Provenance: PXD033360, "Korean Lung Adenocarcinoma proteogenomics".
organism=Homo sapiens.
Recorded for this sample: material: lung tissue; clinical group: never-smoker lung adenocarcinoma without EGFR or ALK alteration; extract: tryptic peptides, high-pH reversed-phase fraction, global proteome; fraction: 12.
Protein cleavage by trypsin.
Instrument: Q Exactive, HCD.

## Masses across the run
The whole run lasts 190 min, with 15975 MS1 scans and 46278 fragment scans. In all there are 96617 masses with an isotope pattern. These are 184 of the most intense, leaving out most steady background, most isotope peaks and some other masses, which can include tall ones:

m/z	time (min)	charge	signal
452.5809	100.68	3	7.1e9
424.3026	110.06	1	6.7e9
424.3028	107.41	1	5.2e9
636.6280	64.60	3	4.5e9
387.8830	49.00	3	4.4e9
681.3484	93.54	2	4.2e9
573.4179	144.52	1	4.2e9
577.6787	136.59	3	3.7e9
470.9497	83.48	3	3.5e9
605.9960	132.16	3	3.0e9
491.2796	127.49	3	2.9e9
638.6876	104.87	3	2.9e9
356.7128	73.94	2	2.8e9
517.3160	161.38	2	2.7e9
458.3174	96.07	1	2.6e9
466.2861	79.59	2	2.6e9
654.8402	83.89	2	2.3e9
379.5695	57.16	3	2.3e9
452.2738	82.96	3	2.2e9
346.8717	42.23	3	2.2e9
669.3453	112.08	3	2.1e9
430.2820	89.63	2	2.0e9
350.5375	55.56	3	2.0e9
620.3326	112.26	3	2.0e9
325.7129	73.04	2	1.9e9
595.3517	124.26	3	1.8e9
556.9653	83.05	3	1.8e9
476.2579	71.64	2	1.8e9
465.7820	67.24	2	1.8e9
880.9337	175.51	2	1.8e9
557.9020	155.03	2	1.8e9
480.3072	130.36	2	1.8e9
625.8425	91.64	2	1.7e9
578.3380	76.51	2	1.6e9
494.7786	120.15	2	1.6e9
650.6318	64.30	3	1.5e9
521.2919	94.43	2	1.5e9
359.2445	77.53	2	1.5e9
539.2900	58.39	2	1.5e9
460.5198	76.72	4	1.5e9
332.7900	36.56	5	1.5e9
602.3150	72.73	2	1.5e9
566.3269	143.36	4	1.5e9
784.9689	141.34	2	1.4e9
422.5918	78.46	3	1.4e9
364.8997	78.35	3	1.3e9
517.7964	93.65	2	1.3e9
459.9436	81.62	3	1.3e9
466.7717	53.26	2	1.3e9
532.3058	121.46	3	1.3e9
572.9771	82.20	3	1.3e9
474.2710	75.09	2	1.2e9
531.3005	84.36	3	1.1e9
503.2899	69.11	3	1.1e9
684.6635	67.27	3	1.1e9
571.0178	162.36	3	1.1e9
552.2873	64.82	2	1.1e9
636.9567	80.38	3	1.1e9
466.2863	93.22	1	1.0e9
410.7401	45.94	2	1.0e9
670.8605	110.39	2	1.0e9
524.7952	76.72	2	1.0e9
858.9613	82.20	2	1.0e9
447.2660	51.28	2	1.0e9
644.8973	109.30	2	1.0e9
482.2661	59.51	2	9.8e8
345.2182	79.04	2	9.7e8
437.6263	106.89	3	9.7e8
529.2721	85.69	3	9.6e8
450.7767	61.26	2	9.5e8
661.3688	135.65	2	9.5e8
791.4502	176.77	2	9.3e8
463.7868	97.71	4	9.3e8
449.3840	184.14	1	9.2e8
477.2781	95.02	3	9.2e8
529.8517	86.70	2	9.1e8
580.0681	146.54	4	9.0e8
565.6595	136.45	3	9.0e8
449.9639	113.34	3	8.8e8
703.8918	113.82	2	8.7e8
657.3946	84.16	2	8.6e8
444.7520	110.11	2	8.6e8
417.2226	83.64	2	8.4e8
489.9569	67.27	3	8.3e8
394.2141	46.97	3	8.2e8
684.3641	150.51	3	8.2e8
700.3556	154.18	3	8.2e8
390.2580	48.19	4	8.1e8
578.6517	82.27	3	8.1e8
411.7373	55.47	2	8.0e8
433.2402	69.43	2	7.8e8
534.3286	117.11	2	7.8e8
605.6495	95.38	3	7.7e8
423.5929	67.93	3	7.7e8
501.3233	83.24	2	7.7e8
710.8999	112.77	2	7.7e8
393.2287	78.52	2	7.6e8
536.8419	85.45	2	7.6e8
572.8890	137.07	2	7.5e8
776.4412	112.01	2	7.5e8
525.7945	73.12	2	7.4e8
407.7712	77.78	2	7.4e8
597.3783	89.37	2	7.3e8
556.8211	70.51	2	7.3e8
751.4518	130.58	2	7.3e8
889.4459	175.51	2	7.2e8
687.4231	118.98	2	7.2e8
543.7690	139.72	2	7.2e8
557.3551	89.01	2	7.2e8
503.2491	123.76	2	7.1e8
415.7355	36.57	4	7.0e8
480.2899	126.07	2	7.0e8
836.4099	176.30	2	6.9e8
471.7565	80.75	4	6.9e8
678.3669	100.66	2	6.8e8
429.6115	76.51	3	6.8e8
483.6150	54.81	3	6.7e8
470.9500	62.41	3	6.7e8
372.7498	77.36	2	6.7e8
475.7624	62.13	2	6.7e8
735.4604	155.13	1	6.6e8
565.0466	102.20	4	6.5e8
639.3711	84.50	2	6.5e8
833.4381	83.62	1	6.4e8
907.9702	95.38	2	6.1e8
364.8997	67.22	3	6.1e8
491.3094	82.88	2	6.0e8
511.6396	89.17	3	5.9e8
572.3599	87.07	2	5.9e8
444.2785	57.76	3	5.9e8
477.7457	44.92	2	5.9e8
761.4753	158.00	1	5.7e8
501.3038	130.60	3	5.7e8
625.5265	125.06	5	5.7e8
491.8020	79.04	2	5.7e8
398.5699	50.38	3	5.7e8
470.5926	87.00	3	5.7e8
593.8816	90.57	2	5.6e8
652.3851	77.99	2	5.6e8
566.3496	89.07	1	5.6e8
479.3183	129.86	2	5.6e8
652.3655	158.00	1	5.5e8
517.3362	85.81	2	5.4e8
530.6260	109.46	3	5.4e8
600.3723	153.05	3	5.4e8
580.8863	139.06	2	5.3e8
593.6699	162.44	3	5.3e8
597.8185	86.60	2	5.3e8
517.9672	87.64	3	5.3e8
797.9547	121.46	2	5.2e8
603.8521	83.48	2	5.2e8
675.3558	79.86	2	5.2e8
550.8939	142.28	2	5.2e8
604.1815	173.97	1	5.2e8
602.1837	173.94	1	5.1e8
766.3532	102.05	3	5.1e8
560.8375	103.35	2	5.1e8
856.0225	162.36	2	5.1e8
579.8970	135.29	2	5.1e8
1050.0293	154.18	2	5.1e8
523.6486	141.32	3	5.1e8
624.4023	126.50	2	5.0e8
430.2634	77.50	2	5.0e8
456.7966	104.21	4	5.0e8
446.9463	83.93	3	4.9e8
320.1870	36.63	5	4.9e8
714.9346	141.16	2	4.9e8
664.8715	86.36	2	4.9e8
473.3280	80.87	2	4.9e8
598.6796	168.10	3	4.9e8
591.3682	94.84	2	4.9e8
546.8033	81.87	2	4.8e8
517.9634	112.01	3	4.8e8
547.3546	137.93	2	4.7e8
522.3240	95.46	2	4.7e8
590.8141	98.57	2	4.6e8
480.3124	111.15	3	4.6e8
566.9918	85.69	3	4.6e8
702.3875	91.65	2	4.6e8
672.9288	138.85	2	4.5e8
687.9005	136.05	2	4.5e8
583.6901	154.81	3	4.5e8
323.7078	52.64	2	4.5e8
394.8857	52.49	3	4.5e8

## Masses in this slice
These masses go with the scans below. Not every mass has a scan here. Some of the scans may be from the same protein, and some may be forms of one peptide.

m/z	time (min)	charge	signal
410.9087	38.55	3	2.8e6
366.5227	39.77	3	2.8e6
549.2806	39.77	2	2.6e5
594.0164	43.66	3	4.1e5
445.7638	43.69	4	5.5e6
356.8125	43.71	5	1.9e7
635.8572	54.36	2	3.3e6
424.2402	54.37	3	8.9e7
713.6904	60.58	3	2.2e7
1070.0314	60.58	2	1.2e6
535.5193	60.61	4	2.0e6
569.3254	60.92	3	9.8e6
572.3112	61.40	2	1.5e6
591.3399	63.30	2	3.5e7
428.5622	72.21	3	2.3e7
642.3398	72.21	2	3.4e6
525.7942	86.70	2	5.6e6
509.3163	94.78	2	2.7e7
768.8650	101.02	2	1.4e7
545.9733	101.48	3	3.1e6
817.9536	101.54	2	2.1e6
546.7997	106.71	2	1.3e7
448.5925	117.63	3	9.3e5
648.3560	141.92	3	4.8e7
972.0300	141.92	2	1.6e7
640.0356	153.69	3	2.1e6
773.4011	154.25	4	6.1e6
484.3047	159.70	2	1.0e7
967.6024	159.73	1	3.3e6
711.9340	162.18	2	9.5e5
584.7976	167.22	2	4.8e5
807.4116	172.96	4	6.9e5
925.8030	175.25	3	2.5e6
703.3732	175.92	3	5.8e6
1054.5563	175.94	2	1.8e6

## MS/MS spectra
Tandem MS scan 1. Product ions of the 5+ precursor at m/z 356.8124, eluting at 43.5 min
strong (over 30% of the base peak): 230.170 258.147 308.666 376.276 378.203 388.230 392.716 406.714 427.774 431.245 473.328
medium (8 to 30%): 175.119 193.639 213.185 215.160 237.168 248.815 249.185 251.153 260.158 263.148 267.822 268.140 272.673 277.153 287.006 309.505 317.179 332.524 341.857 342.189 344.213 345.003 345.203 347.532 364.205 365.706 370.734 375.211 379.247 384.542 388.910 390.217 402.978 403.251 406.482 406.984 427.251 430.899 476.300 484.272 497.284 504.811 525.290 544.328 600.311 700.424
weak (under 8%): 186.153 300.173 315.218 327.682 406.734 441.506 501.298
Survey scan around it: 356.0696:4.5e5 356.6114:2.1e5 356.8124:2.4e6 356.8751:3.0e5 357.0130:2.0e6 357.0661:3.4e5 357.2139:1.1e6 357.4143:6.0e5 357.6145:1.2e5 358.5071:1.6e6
Annotated peaks: 376.276 y1 +K[TMT6plex], 473.328 y2 +P, 237.168 y2(2+), 315.218 y3(2+) +R, 379.247 y4(2+) +Q, 427.774 y5(2+) +P, 476.300 y6(2+) +P, 504.811 y7(2+) +G, 388.910 y8(3+) +R, 427.251 y9(3+) +D, 193.639 b1(2+) +[TMT6plex]-R, 501.298 b2 +D, 251.153 b2(2+), 308.666 b3(2+) +D, 258.147 b4(3+) +R, 277.153 b5(3+) +G, 309.505 b6(3+) +P, 341.857 b7(3+) +P, 384.542 b8(3+) +Q, 370.734 y4-17(2+), 484.272 b2-17, 378.203 b4-17(2+), 406.714 b5-17(2+), 230.170 whole tag, 342.189 b7(3+) iso1
Best match: [TMT6plex]-RDDRGPPQRPK[TMT6plex] (confidence 0.99)

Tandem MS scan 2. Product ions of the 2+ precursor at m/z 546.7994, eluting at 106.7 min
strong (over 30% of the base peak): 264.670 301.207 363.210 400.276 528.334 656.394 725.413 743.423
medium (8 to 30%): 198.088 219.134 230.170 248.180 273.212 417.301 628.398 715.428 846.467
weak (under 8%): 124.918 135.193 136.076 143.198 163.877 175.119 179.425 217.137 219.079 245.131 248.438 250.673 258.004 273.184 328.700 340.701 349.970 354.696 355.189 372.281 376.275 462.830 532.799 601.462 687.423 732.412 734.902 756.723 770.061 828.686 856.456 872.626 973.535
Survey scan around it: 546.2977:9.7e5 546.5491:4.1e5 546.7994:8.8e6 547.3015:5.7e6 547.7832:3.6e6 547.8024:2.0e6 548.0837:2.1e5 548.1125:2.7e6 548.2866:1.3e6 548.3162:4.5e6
Annotated peaks: 219.134 y2 +LS, 301.207 b1 +[TMT6plex]-A, 400.276 b2 +V, 528.334 b3 +Q, 656.394 b4 +Q, 743.423 b5 +S, 725.413 b5-18, 856.456 b6-18, 273.212 a1, 372.281 a2, 628.398 a4, 715.428 a5, 217.137 internal ML-28, 219.079 internal SM, 245.131 internal ML, 230.170 whole tag
Best match: [TMT6plex]-AVQQSMLS (confidence 0.80); or another sequence or form (confidence 0.20)

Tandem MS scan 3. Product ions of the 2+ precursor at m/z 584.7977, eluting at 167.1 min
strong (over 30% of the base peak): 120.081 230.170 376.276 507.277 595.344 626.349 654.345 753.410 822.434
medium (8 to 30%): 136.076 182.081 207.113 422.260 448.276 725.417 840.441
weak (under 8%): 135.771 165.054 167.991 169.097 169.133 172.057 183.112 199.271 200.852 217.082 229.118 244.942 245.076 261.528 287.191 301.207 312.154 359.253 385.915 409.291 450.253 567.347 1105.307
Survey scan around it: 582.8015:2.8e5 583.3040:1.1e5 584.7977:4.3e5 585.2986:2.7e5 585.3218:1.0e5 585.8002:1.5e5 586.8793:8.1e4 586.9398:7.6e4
Annotated peaks: 182.081 y1 +Y, 287.191 b1 +[TMT6plex]-G, 450.253 b2 +Y, 507.277 b3 +G, 654.345 b4 +F, 753.410 b5 +V, 840.441 b6 +S, 822.434 b6-18, 422.260 a2, 626.349 a4, 725.417 a5, 120.081 immonium F, 136.076 immonium Y, 230.170 whole tag
Best match: [TMT6plex]-GYGFVSFY (confidence 0.99)

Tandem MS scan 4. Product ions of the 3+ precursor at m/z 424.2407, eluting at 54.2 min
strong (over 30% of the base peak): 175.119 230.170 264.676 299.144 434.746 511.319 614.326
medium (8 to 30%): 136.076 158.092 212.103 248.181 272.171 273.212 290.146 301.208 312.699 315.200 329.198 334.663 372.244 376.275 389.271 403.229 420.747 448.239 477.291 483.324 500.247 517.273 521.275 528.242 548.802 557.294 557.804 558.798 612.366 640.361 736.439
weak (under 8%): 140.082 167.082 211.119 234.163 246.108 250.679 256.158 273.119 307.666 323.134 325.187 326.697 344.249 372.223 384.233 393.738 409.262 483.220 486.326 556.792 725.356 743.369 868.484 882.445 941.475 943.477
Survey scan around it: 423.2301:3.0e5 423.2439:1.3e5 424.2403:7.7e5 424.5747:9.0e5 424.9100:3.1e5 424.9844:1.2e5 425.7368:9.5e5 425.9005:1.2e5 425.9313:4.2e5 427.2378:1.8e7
Annotated peaks: 175.119 y1 +R, 290.146 y2 +D, 403.229 y3 +I, 517.273 y4 +N, 614.326 y5 +P, 307.666 y5(2+), 743.369 y6 +E, 301.208 b1 +[TMT6plex]-A, 372.244 b2 +A, 264.676 b3(2+) +R, 329.198 b4(2+) +E, 868.484 b6 +PN, 434.746 b6(2+), 548.802 b8(2+) +ID, 158.092 y1-17, 273.119 y2-17, 500.247 y4-17, 725.356 y6-18, 882.445 y7-17, 511.319 b3-17, 640.361 b4-17, 273.212 a1, 344.249 a2, 212.103 internal PN, 325.187 internal PNI, 230.170 whole tag
Best match: [TMT6plex]-AAREPNIDR (confidence 0.99)

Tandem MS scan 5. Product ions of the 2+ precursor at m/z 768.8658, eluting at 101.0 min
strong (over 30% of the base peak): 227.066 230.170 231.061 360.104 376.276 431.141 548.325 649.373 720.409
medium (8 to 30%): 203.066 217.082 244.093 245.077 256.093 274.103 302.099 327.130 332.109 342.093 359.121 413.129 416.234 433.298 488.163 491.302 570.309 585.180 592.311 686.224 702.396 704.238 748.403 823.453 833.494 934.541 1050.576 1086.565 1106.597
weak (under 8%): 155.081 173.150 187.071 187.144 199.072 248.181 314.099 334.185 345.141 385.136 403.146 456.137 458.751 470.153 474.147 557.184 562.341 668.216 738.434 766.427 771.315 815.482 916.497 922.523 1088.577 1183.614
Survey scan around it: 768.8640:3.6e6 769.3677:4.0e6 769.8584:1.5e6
Annotated peaks: 376.276 y1 +K[TMT6plex], 491.302 y2 +D, 548.325 y3 +G, 649.373 y4 +T, 720.409 y5 +A, 833.494 y6 +L, 934.541 y7 +T, 1106.597 y9 +GD, 245.077 b2 +[Acetyl]-SD, 360.104 b3 +D, 431.141 b4 +A, 488.163 b5 +G, 704.238 b7 +DT, 702.396 y5-18, 815.482 y6-18, 1088.577 y9-18, 227.066 b2-18, 342.093 b3-18, 413.129 b4-18, 470.153 b5-18, 585.180 b6-18, 686.224 b7-18, 217.082 a2, 332.109 a3, 403.146 a4, 187.071 internal DA, 203.066 internal DD-28, 231.061 internal DD, 244.093 internal DAG, 256.093 internal GDT-18, 274.103 internal GDT, 302.099 internal DDA, 345.141 internal AGDT, 359.121 internal DDAG, 230.170 whole tag
Best match: [Acetyl]-SDDAGDTLATGDK[TMT6plex] (confidence 0.99)

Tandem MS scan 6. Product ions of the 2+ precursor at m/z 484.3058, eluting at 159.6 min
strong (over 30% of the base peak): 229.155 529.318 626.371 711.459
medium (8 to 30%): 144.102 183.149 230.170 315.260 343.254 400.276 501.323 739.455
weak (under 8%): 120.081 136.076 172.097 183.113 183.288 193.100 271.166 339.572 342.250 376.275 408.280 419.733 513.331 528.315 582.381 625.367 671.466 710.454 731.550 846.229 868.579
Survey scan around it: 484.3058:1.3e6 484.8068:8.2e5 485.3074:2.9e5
Annotated peaks: 229.155 y2 +PI, 343.254 b1 +[TMT6plex]-L, 400.276 b2 +G, 529.318 b3 +E, 626.371 b4 +P, 739.455 b5 +L, 315.260 a1, 501.323 a3, 711.459 a5, 230.170 whole tag
Best match: [TMT6plex]-LGEPLPI (confidence 0.90); or [TMT6plex]-LGEPIPI (confidence 0.05)

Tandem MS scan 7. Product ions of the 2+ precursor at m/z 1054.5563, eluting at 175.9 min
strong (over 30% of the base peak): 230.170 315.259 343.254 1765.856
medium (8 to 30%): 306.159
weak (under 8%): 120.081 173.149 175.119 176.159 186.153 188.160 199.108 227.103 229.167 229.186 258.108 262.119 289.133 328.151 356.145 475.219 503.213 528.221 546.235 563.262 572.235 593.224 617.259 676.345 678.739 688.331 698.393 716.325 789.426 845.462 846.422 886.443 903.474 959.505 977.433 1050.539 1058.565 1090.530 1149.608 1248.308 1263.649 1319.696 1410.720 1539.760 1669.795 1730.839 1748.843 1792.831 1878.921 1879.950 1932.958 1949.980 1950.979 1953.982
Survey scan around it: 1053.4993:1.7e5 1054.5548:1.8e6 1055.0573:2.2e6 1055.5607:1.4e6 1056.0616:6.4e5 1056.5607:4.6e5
Annotated peaks: 175.119 y1 +R, 306.159 y2 +M, 563.262 y4 +QE, 676.345 y5 +I, 789.426 y6 +L, 903.474 y7 +N, 1050.539 y8 +F, 1149.608 y9 +V, 1263.649 y10 +N, 1410.720 y11 +F, 1539.760 y12 +E, 1765.856 y14 +PE, 343.254 b1 +[TMT6plex]-I, 698.393 b4 +PEE, 845.462 b5 +F, 959.505 b6 +N, 1058.565 b7 +V, 289.133 y2-17, 546.235 y4-17, 886.443 y7-17, 1748.843 y14-17, 315.259 a1, 199.108 internal PE-28, 227.103 internal PE, 258.108 internal QE, 262.119 internal FN, 356.145 internal PEE, 503.213 internal PEEF, 617.259 internal PEEFN, 716.325 internal PEEFNV, 120.081 immonium F, 230.170 whole tag
Best match: [TMT6plex]-IPEEFNVFNLIQEMR (confidence 0.99)

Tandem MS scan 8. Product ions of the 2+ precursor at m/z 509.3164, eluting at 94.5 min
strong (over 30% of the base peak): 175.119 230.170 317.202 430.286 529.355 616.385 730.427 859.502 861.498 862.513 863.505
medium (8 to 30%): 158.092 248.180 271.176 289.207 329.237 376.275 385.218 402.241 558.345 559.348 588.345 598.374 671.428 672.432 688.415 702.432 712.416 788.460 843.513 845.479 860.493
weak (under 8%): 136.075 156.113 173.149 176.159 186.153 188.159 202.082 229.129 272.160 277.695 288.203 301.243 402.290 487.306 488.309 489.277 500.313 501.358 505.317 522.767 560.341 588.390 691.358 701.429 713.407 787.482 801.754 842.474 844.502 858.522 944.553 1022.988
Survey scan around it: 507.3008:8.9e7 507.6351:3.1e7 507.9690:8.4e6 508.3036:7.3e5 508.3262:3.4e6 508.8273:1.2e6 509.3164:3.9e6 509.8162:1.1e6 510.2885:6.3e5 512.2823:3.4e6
Annotated peaks: 175.119 y1 +R, 288.203 y2 +L, 402.241 y3 +N, 489.277 y4 +S, 588.345 y5 +V, 701.429 y6 +L, 317.202 b1 +[TMT6plex]-S, 430.286 b2 +L, 529.355 b3 +V, 616.385 b4 +S, 730.427 b5 +N, 843.513 b6 +L, 158.092 y1-17, 271.176 y2-17, 385.218 y3-17, 598.374 b4-18, 712.416 b5-18, 713.407 b5-17, 289.207 a1, 402.290 a2, 501.358 a3, 588.390 a4, 702.432 a5, 500.313 precursor-18(2+), 202.082 internal SN, 230.170 whole tag
Best match: [TMT6plex]-SLVSNLR (confidence 0.99)

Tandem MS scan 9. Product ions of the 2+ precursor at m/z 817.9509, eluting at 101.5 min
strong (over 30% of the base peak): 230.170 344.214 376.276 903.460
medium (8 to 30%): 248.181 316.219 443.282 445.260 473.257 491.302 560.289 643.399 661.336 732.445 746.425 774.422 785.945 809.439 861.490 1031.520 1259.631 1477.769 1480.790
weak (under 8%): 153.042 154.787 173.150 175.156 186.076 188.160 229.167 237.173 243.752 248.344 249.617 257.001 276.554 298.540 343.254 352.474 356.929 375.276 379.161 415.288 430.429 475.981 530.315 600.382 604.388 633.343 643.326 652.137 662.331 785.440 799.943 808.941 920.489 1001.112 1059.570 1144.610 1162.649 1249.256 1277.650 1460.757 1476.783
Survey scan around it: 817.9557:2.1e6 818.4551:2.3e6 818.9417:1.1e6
Annotated peaks: 376.276 y1 +K[TMT6plex], 491.302 y2 +D, 604.388 y3 +I, 732.445 y4 +Q, 861.490 y5 +E, 1162.649 y8 +STI, 344.214 b1 +[TMT6plex]-N, 473.257 b2 +E, 560.289 b3 +S, 661.336 b4 +T, 774.422 b5 +I, 903.460 b6 +E, 1031.520 b7 +Q, 1144.610 b8 +I, 1259.631 b9 +D, 643.326 b4-18, 316.219 a1, 445.260 a2, 633.343 a4, 746.425 a5, 809.439 precursor-17(2+), 230.170 whole tag
Best match: [TMT6plex]-NESTIEQIDK[TMT6plex] (confidence 0.99)

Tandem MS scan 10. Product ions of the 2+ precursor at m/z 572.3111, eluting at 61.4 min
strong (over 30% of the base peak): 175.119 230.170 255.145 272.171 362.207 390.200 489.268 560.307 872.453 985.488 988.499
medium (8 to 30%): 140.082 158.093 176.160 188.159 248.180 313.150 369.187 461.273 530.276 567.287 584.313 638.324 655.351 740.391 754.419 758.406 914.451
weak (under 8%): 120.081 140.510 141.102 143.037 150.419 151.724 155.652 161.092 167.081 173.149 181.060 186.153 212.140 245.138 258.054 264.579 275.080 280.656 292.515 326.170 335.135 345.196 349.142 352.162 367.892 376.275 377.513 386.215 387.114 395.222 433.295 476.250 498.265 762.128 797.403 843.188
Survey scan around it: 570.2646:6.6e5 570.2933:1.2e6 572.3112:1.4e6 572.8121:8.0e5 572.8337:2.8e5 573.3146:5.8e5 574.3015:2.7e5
Annotated peaks: 175.119 y1 +R, 272.171 y2 +P, 386.215 y3 +N, 584.313 y5 +PT, 655.351 y6 +A, 754.419 y7 +V, 390.200 b1 +[TMT6plex]-C[Carbamidomethyl], 489.268 b2 +V, 560.307 b3 +A, 758.406 b5 +PT, 872.453 b6 +N, 158.093 y1-17, 255.145 y2-17, 369.187 y3-17, 567.287 y5-17, 638.324 y6-17, 740.391 b5-18, 362.207 a1, 461.273 a2, 313.150 internal PTN, 230.170 whole tag
Best match: [TMT6plex]-C[Carbamidomethyl]VAPTNPR (confidence 0.99)

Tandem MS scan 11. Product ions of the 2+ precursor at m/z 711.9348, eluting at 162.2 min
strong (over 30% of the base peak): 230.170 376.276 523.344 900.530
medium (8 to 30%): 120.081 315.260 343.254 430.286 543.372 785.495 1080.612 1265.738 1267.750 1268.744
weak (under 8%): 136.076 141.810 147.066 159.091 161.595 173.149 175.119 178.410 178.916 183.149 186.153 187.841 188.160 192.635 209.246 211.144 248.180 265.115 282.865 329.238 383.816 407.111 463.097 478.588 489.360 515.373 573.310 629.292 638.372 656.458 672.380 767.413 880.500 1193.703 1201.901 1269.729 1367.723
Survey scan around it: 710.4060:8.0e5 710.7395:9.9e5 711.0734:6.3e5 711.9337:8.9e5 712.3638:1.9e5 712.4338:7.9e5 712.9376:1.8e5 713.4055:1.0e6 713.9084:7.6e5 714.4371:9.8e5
Annotated peaks: 376.276 y1 +K[TMT6plex], 523.344 y2 +F, 638.372 y3 +D, 767.413 y4 +E, 880.500 y5 +L, 1080.612 y7 +SL, 343.254 b1 +[TMT6plex]-L, 430.286 b2 +S, 543.372 b3 +L, 656.458 b4 +L, 785.495 b5 +E, 900.530 b6 +D, 315.260 a1, 515.373 a3, 120.081 immonium F, 230.170 whole tag
Best match: [TMT6plex]-LSLLEDFK[TMT6plex] (confidence 0.99)

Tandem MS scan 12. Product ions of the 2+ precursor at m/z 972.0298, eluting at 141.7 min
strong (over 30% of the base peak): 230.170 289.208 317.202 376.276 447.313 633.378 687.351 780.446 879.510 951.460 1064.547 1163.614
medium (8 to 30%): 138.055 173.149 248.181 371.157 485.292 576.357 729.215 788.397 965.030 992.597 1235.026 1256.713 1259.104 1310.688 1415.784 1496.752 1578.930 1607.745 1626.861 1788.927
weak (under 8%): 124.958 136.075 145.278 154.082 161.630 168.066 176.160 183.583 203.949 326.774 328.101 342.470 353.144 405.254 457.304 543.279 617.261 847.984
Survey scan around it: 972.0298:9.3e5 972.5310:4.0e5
Annotated peaks: 376.276 y1 +K[TMT6plex], 447.313 y2 +A, 576.357 y3 +E, 633.378 y4 +G, 780.446 y5 +F, 879.510 y6 +V, 992.597 y7 +I, 1256.713 y9 +TY, 1626.861 y13, 317.202 b1 +[TMT6plex]-S, 485.292 b3 +PA, 687.351 b5 +SD, 788.397 b6 +T, 951.460 b7 +Y, 1064.547 b8 +I, 1163.614 b9 +V, 1310.688 b10 +F, 1496.752 b12 +GE, 289.208 a1, 371.157 internal PASD, 136.075 immonium Y, 230.170 whole tag
Best match: [TMT6plex]-SPASDTYIVFGEAK[TMT6plex] (confidence 0.99)

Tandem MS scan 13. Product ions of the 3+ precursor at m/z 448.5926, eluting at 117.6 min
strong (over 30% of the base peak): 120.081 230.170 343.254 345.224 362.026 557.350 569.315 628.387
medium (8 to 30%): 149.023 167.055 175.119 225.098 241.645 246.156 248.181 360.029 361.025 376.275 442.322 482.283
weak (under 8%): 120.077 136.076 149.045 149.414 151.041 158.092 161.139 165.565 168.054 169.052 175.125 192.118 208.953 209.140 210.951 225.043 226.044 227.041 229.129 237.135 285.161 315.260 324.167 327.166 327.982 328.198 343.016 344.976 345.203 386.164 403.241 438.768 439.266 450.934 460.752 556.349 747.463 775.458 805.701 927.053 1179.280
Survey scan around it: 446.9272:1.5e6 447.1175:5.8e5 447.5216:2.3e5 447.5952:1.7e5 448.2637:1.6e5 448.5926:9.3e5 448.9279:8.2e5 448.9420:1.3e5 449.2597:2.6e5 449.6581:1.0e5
Annotated peaks: 175.119 y1 +R, 246.156 y2 +A, 345.224 y3 +V, 482.283 y4 +H, 241.645 y4(2+), 569.315 y5 +S, 285.161 y5(2+), 343.254 b1 +[TMT6plex]-L, 442.322 b2 +V, 557.350 b3 +D, 628.387 b4 +A, 775.458 b5 +F, 158.092 y1-17, 229.129 y2-17, 328.198 y3-17, 315.260 a1, 747.463 a5, 209.140 internal HV-28, 225.098 internal SH, 237.135 internal HV, 324.167 internal SHV, 120.081 immonium F, 230.170 whole tag
Best match: [TMT6plex]-LVDAFSHVAR (confidence 0.99)

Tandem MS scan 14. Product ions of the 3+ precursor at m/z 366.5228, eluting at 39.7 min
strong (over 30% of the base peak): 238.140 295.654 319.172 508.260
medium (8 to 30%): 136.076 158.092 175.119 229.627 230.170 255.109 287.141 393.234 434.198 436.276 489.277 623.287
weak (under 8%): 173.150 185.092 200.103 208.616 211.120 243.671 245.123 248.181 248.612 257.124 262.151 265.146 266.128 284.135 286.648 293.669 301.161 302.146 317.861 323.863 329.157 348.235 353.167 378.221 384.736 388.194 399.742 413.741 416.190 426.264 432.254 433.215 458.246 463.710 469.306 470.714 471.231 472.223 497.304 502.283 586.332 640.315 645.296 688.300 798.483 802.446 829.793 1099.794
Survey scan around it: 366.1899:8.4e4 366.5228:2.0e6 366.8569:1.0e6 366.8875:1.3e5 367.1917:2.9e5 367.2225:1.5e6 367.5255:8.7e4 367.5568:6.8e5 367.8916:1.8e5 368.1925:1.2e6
Annotated peaks: 175.119 y1 +R, 262.151 y2 +S, 319.172 y3 +G, 238.140 y4(2+) +R, 295.654 y5(2+) +D, 353.167 y6(2+) +D, 393.234 b1 +[TMT6plex]-Y, 508.260 b2 +D, 623.287 b3 +D, 158.092 y1-17, 245.123 y2-17, 301.161 y3-18, 302.146 y3-17, 458.246 y4-17, 229.627 y4-17(2+), 286.648 y5-18(2+), 287.141 y5-17(2+), 688.300 y6-17, 329.157 internal DRG, 416.190 internal DRGS, 136.076 immonium Y, 230.170 whole tag
Best match: [TMT6plex]-YDDRGSR (confidence 0.99)

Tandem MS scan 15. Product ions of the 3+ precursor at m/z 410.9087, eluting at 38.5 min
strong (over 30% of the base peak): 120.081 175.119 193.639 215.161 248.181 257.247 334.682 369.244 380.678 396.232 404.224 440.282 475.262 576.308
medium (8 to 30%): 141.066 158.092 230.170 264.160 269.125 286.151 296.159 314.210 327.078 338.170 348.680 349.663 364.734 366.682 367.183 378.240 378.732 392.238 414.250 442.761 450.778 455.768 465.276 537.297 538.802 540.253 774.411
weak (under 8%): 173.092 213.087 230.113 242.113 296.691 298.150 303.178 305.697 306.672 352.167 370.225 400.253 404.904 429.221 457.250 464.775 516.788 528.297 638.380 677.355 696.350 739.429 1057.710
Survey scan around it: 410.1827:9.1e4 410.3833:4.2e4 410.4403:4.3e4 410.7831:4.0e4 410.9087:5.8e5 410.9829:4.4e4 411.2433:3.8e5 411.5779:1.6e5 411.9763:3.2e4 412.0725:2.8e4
Annotated peaks: 175.119 y1 +R, 303.178 y2 +Q, 404.224 y3 +T, 475.262 y4 +A, 576.308 y5 +T, 677.355 y6 +T, 774.411 y7 +P, 193.639 b1(2+) +[TMT6plex]-R, 378.732 b5(2+), 414.250 b6(2+) +A, 464.775 b7(2+) +T, 158.092 y1-17, 286.151 y2-17, 457.250 y4-18, 440.282 b2-17, 638.380 b4-17, 739.429 b5-17, 455.768 b7-18(2+), 404.904 precursor-18(3+), 173.092 internal TA, 230.113 internal TQ, 230.170 whole tag, 465.276 b7(2+) iso1
Best match: [TMT6plex]-RAPTTATQR (confidence 0.99)

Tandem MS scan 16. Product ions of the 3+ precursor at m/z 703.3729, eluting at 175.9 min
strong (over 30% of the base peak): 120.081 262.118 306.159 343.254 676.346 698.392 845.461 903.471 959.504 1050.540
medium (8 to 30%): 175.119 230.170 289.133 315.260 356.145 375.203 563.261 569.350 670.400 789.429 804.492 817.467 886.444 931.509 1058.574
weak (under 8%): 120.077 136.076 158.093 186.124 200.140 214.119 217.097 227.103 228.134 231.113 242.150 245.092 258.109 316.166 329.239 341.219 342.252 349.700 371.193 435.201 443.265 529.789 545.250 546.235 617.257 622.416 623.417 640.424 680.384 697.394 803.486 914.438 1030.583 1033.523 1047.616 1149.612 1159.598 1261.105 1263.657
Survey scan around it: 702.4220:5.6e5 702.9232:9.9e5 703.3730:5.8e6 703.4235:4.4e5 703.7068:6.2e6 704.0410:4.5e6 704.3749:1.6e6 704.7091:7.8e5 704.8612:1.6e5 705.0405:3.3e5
Same neutral mass as scan 7, in a different charge state and at about the same time. The peaks in common include that scan's y2, y4, y5, y6, y7, y8, y9 and y10.
Annotated peaks: 175.119 y1 +R, 306.159 y2 +M, 435.201 y3 +E, 563.261 y4 +Q, 676.346 y5 +I, 789.429 y6 +L, 903.471 y7 +N, 1050.540 y8 +F, 1149.612 y9 +V, 1263.657 y10 +N, 343.254 b1 +[TMT6plex]-I, 569.350 b3 +PE, 698.392 b4 +E, 845.461 b5 +F, 959.504 b6 +N, 1058.574 b7 +V, 158.093 y1-17, 289.133 y2-17, 545.250 y4-18, 546.235 y4-17, 886.444 y7-17, 1033.523 y8-17, 680.384 b4-18, 315.260 a1, 670.400 a4, 817.467 a5, 931.509 a6, 1030.583 a7, 186.124 internal NV-28, 200.140 internal NL-28, 214.119 internal NV, 227.103 internal PE, 228.134 internal NL, 242.150 internal IQ, 258.109 internal QE, 262.118 internal FN, 341.219 internal NLI, 356.145 internal PEE, 371.193 internal IQE, 375.203 internal FNL, 617.257 internal PEEFN, 120.081 immonium F, 230.170 whole tag
Best match: [TMT6plex]-IPEEFNVFNLIQEMR (confidence 0.99)

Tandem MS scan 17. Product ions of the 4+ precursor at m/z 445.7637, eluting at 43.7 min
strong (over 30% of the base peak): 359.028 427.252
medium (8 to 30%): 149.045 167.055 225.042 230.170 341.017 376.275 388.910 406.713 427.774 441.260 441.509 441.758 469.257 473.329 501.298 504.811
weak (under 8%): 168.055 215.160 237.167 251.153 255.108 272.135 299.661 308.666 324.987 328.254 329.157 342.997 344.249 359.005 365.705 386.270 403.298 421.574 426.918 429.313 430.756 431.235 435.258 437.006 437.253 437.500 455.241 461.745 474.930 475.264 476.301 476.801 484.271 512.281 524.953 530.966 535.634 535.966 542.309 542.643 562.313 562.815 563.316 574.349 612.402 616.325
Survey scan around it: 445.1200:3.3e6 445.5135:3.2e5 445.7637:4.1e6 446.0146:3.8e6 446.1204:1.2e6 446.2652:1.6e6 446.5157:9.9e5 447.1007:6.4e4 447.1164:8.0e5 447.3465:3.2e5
The same neutral mass as scan 1, at another charge and at about the same time. The peaks in common include that scan's y1, y2, y2(2+), y5(2+), y6(2+), y7(2+), y8(3+) and y9(3+).
Annotated peaks: 376.275 y1 +K[TMT6plex], 473.329 y2 +P, 237.167 y2(2+), 427.774 y5(2+) +PQR, 476.301 y6(2+) +P, 504.811 y7(2+) +G, 388.910 y8(3+) +R, 427.252 y9(3+) +D, 386.270 b1 +[TMT6plex]-R, 501.298 b2 +D, 251.153 b2(2+), 616.325 b3 +D, 308.666 b3(2+), 512.281 b7(2+), 612.402 y3-17, 574.349 y8-17(2+), 484.271 b2-17, 299.661 b3-18(2+), 406.713 b5-17(2+), 455.241 b6-17(2+), 441.260 precursor-18(4+), 441.509 precursor-17(4+), 272.135 internal DR, 329.157 internal DRG, 230.170 whole tag, 441.758 precursor-17(4+) iso1
Best match: [TMT6plex]-RDDRGPPQRPK[TMT6plex] (confidence 0.99)

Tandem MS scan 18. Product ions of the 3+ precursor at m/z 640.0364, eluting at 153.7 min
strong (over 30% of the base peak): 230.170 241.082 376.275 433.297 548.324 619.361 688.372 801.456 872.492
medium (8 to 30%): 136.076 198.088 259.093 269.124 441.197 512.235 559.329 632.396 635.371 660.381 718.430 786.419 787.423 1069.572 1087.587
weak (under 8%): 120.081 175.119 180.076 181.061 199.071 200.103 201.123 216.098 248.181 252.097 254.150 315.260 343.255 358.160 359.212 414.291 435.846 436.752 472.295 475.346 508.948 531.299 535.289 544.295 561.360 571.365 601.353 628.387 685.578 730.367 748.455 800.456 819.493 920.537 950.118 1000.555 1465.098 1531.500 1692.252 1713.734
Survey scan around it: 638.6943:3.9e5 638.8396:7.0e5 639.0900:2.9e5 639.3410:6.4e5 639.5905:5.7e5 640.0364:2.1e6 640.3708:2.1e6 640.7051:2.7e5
Annotated peaks: 376.275 y1 +K[TMT6plex], 433.297 y2 +G, 548.324 y3 +N[Deamidated], 619.361 y4 +A, 718.430 y5 +V, 359.212 b1 +[TMT6plex]-E, 472.295 b2 +L, 559.329 b3 +S, 688.372 b4 +E, 801.456 b5 +I, 872.492 b6 +A, 1000.555 b7 +Q, 1087.587 b8 +S, 531.299 y3-17, 601.353 y4-18, 1069.572 b8-18, 660.381 a4, 198.088 internal QS-18, 200.103 internal AQ, 201.123 internal LS, 216.098 internal QS, 230.170 whole tag
Best match: [TMT6plex]-ELSEIAQSIVAN[Deamidated]GK[TMT6plex] (confidence 0.99)

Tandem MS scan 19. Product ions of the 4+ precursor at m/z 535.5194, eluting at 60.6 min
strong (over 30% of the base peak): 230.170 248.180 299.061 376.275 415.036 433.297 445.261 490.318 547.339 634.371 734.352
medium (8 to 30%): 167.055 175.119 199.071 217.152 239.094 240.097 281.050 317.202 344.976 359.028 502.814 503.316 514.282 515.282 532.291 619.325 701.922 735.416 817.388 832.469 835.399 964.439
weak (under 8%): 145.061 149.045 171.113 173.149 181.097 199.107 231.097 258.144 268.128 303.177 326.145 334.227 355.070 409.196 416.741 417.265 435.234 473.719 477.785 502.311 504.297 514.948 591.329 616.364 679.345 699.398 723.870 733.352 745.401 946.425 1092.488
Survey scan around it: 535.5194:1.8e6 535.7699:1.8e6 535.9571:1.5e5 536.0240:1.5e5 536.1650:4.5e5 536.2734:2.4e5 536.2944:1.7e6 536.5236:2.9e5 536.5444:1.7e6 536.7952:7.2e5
Annotated peaks: 376.275 y1 +K[TMT6plex], 433.297 y2 +G, 217.152 y2(2+), 490.318 y3 +G, 547.339 y4 +G, 634.371 y5 +S, 735.416 y6 +T, 832.469 y7 +P, 416.741 y7(2+), 317.202 b1 +[TMT6plex]-S, 445.261 b2 +Q, 532.291 b3 +S, 619.325 b4 +S, 734.352 b5 +D, 835.399 b6 +T, 964.439 b7 +E, 616.364 y5-18, 515.282 y9-18(2+), 514.282 b3-18, 817.388 b6-18, 946.425 b7-18, 417.265 a2, 504.297 a3, 591.329 a4, 145.061 internal SG, 171.113 internal PT-28, 181.097 internal PT-18, 199.107 internal PT, 231.097 internal TE, 230.170 whole tag
Best match: [TMT6plex]-SQSSDTEQQSPTSGGGK[TMT6plex] (confidence 0.99)

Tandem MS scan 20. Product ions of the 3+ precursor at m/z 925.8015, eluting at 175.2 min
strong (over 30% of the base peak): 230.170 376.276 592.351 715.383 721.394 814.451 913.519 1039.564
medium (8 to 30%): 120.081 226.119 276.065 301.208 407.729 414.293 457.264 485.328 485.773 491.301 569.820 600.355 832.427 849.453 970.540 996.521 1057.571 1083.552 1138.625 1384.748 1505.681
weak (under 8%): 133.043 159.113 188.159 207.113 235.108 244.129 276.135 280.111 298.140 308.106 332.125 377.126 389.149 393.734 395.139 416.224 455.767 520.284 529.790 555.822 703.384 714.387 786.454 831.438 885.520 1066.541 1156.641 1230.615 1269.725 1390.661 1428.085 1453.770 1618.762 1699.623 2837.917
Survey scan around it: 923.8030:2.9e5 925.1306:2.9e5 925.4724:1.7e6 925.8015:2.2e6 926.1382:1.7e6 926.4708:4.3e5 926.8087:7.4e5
Annotated peaks: 376.276 y1 +K[TMT6plex], 491.301 y2 +D, 592.351 y3 +T, 721.394 y4 +E, 849.453 y5 +Q, 996.521 y6 +F, 1083.552 y7 +S, 1230.615 y8 +F, 1390.661 y9 +C[Carbamidomethyl], 1505.681 y10 +D, 1618.762 y11 +L, 301.208 b1 +[TMT6plex]-A, 414.293 b2 +L, 485.328 b3 +A, 600.355 b4 +D, 715.383 b5 +D, 814.451 b6 +V, 913.519 b7 +V, 970.540 b8 +G, 1057.571 b9 +S, 1156.641 b10 +V, 1269.725 b11 +L, 1384.748 b12 +D, 703.384 y4-18, 831.438 y5-18, 832.427 y5-17, 416.224 y5-18(2+), 1039.564 b9-18, 1138.625 b10-18, 786.454 a6, 885.520 a7, 207.113 internal FS-28, 226.119 internal VGS-18, 235.108 internal FS, 244.129 internal VGS, 276.065 internal DC[Carbamidomethyl], 276.135 internal FQ, 280.111 internal C[Carbamidomethyl]F-28, 308.106 internal C[Carbamidomethyl]F, 377.126 internal C[Carbamidomethyl]FS-18, 389.149 internal LDC[Carbamidomethyl], 395.139 internal C[Carbamidomethyl]FS, 120.081 immonium F, 133.043 immonium C(cam), 230.170 whole tag
Best match: [TMT6plex]-ALADDVVGSVLDC[Carbamidomethyl]FSFQETDK[TMT6plex] with an M+1 precursor (confidence 0.99)

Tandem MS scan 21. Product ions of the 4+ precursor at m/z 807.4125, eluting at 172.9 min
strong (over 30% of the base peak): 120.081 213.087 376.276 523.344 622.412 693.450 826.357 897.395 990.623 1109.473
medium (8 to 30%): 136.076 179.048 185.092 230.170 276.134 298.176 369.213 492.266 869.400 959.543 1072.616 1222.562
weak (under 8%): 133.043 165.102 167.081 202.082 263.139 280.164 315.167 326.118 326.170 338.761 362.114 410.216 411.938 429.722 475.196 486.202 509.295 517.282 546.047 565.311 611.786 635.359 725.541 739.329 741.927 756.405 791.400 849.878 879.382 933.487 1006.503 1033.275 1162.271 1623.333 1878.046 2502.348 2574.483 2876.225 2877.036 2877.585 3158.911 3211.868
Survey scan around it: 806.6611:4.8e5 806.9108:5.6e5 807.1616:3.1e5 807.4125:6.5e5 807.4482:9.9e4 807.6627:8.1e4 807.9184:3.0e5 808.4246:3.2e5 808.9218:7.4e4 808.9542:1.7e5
Annotated peaks: 376.276 y1 +K[TMT6plex], 523.344 y2 +F, 622.412 y3 +V, 693.450 y4 +A, 990.623 y7 +PSL, 492.266 b2 +[TMT6plex]-FD, 739.329 b4 +C[Carbamidomethyl]S, 826.357 b5 +S, 897.395 b6 +A, 1109.473 b8 +PD, 1222.562 b9 +I, 879.382 b6-18, 869.400 a6, 167.081 internal PS-18, 185.092 internal PS, 202.082 internal SN, 213.087 internal PD, 263.139 internal YV, 276.134 internal FQ, 280.164 internal PSL-18, 298.176 internal PSL, 315.167 internal SNL, 326.170 internal PDI, 362.114 internal C[Carbamidomethyl]SN, 369.213 internal PSLA, 475.196 internal IC[Carbamidomethyl]SN, 486.202 internal PDIC[Carbamidomethyl], 120.081 immonium F, 133.043 immonium C(cam), 136.076 immonium Y, 230.170 whole tag
Best match: [TMT6plex]-FDC[Carbamidomethyl]SSAPDIC[Carbamidomethyl]SNLYVFQPSLAVFK[TMT6plex] with an M+3 precursor (confidence 0.85); or another sequence or form (confidence 0.15)

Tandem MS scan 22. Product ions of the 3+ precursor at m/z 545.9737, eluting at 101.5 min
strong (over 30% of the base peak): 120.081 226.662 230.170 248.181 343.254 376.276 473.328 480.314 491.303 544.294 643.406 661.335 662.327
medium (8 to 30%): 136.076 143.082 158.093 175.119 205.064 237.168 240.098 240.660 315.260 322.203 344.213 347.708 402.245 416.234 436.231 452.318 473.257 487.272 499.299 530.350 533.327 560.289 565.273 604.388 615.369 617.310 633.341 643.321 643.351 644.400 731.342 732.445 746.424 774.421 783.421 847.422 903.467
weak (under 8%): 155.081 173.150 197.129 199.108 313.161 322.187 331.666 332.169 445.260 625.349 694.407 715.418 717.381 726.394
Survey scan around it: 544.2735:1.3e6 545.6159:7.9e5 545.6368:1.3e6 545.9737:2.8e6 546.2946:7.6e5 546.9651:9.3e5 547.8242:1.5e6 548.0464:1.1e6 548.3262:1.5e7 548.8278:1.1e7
Annotated peaks: 376.276 y1 +K[TMT6plex], 491.303 y2 +D, 604.388 y3 +I, 732.445 y4 +Q, 344.213 b1 +[TMT6plex]-N, 473.257 b2 +E, 560.289 b3 +S, 661.335 b4 +T, 774.421 b5 +I, 903.467 b6 +E, 715.418 y4-17, 643.321 b4-18, 445.260 a2, 633.341 a4, 746.424 a5, 230.170 whole tag
Best match: [TMT6plex]-NESTIEQIDK[TMT6plex] with an M+1 precursor (confidence 0.99)

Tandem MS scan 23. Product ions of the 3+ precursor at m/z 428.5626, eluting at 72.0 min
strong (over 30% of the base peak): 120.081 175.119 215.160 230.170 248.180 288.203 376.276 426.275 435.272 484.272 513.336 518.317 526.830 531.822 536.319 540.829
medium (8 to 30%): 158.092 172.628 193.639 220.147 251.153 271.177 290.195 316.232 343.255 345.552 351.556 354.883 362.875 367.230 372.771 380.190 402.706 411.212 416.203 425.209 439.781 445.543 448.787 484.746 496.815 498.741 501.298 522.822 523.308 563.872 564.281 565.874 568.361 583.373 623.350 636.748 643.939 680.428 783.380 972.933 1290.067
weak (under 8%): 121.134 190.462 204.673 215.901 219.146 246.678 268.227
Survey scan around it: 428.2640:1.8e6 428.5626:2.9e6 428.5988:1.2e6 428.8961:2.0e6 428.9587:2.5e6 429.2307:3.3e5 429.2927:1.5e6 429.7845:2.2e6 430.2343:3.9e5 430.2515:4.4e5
Annotated peaks: 175.119 y1 +R, 288.203 y2 +L, 435.272 y3 +F, 536.319 y4 +T, 623.350 y5 +S, 783.380 y6 +C[Carbamidomethyl], 193.639 b1(2+) +[TMT6plex]-R, 501.298 b2 +D, 251.153 b2(2+), 425.209 b5(2+) +C[Carbamidomethyl]ST, 498.741 b6(2+) +F, 158.092 y1-17, 271.177 y2-17, 484.272 b2-17, 416.203 b5-18(2+), 120.081 immonium F, 230.170 whole tag
Best match: [TMT6plex]-RDC[Carbamidomethyl]STFLR (confidence 0.99)

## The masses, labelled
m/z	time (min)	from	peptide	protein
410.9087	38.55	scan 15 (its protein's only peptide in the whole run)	[TMT6plex]-RAPTTATQR	UBE2J2 (rests on one peptide)
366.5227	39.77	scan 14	[TMT6plex]-YDDRGSR	EIF4B
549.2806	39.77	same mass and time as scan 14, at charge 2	[TMT6plex]-YDDRGSR	EIF4B
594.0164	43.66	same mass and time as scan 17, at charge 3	[TMT6plex]-RDDRGPPQRPK[TMT6plex]	EIF4B
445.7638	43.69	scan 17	[TMT6plex]-RDDRGPPQRPK[TMT6plex]	EIF4B
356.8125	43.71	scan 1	[TMT6plex]-RDDRGPPQRPK[TMT6plex]	EIF4B
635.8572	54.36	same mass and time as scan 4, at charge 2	[TMT6plex]-AAREPNIDR	EIF4B
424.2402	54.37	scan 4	[TMT6plex]-AAREPNIDR	EIF4B
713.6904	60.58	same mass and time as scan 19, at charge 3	[TMT6plex]-SQSSDTEQQSPTSGGGK[TMT6plex]	EIF4B
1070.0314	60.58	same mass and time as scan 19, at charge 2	[TMT6plex]-SQSSDTEQQSPTSGGGK[TMT6plex]	EIF4B
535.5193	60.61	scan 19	[TMT6plex]-SQSSDTEQQSPTSGGGK[TMT6plex]	EIF4B
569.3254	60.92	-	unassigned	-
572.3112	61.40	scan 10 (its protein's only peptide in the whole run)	[TMT6plex]-C[Carbamidomethyl]VAPTNPR	MCM6 (rests on one peptide)
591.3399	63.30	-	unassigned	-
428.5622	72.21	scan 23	[TMT6plex]-RDC[Carbamidomethyl]STFLR	POLR2B
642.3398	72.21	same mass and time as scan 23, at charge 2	[TMT6plex]-RDC[Carbamidomethyl]STFLR	POLR2B
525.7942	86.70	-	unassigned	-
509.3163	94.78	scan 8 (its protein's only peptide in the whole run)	[TMT6plex]-SLVSNLR	IFI35 (rests on one peptide)
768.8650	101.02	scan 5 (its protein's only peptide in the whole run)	[Acetyl]-SDDAGDTLATGDK[TMT6plex]	FAM114A1 (rests on one peptide)
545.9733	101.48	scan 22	[TMT6plex]-NESTIEQIDK[TMT6plex] with an M+1 precursor	PTPN12
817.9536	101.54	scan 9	[TMT6plex]-NESTIEQIDK[TMT6plex]	PTPN12
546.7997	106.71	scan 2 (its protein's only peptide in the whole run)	[TMT6plex]-AVQQSMLS (uncertain)	TAX1BP3, if the peptide is right (rests on one peptide)
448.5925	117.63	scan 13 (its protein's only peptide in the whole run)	[TMT6plex]-LVDAFSHVAR	RPRD1B (rests on one peptide)
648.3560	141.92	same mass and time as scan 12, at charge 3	[TMT6plex]-SPASDTYIVFGEAK[TMT6plex]	NACA
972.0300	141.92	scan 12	[TMT6plex]-SPASDTYIVFGEAK[TMT6plex]	NACA
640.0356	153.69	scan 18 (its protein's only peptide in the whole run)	[TMT6plex]-ELSEIAQSIVAN[Deamidated]GK[TMT6plex]	ALDOB (rests on one peptide)
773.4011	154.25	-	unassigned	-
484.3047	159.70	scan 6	[TMT6plex]-LGEPLPI	NACA (or a close relative)
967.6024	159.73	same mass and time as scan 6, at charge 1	[TMT6plex]-LGEPLPI	NACA (or a close relative)
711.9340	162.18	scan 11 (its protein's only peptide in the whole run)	[TMT6plex]-LSLLEDFK[TMT6plex]	CEP128 (rests on one peptide)
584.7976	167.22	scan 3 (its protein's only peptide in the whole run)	[TMT6plex]-GYGFVSFY	TIAL1 (rests on one peptide)
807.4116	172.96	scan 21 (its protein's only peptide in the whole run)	[TMT6plex]-FDC[Carbamidomethyl]SSAPDIC[Carbamidomethyl]SNLYVFQPSLAVFK[TMT6plex] with an M+3 precursor	DNAJC10 (rests on one peptide)
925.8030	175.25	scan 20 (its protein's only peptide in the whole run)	[TMT6plex]-ALADDVVGSVLDC[Carbamidomethyl]FSFQETDK[TMT6plex] with an M+1 precursor	TBCD (rests on one peptide)
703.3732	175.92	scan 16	[TMT6plex]-IPEEFNVFNLIQEMR	PTPN12
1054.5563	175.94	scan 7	[TMT6plex]-IPEEFNVFNLIQEMR	PTPN12

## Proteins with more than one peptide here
- Scans 1, 4, 14, 17 and 19: 4 peptides of Eukaryotic translation initiation factor 4B (EIF4B, P23588). These scans cover residues 79-87, 258-264, 323-333 and 495-511 of its 611 residues.
- Scans 6 and 12: 2 peptides of Nascent polypeptide-associated complex subunit alpha, muscle-specific form (NACA, E9PAV3). These scans cover residues 595-601 and 1977-1990 of its 2078 residues. 1 of the peptides could also come from a close relative.
- Scans 7, 9, 16 and 22: 2 peptides of Tyrosine-protein phosphatase non-receptor type 12 (PTPN12, Q05209). These scans cover residues 256-270 and 419-428 of its 780 residues.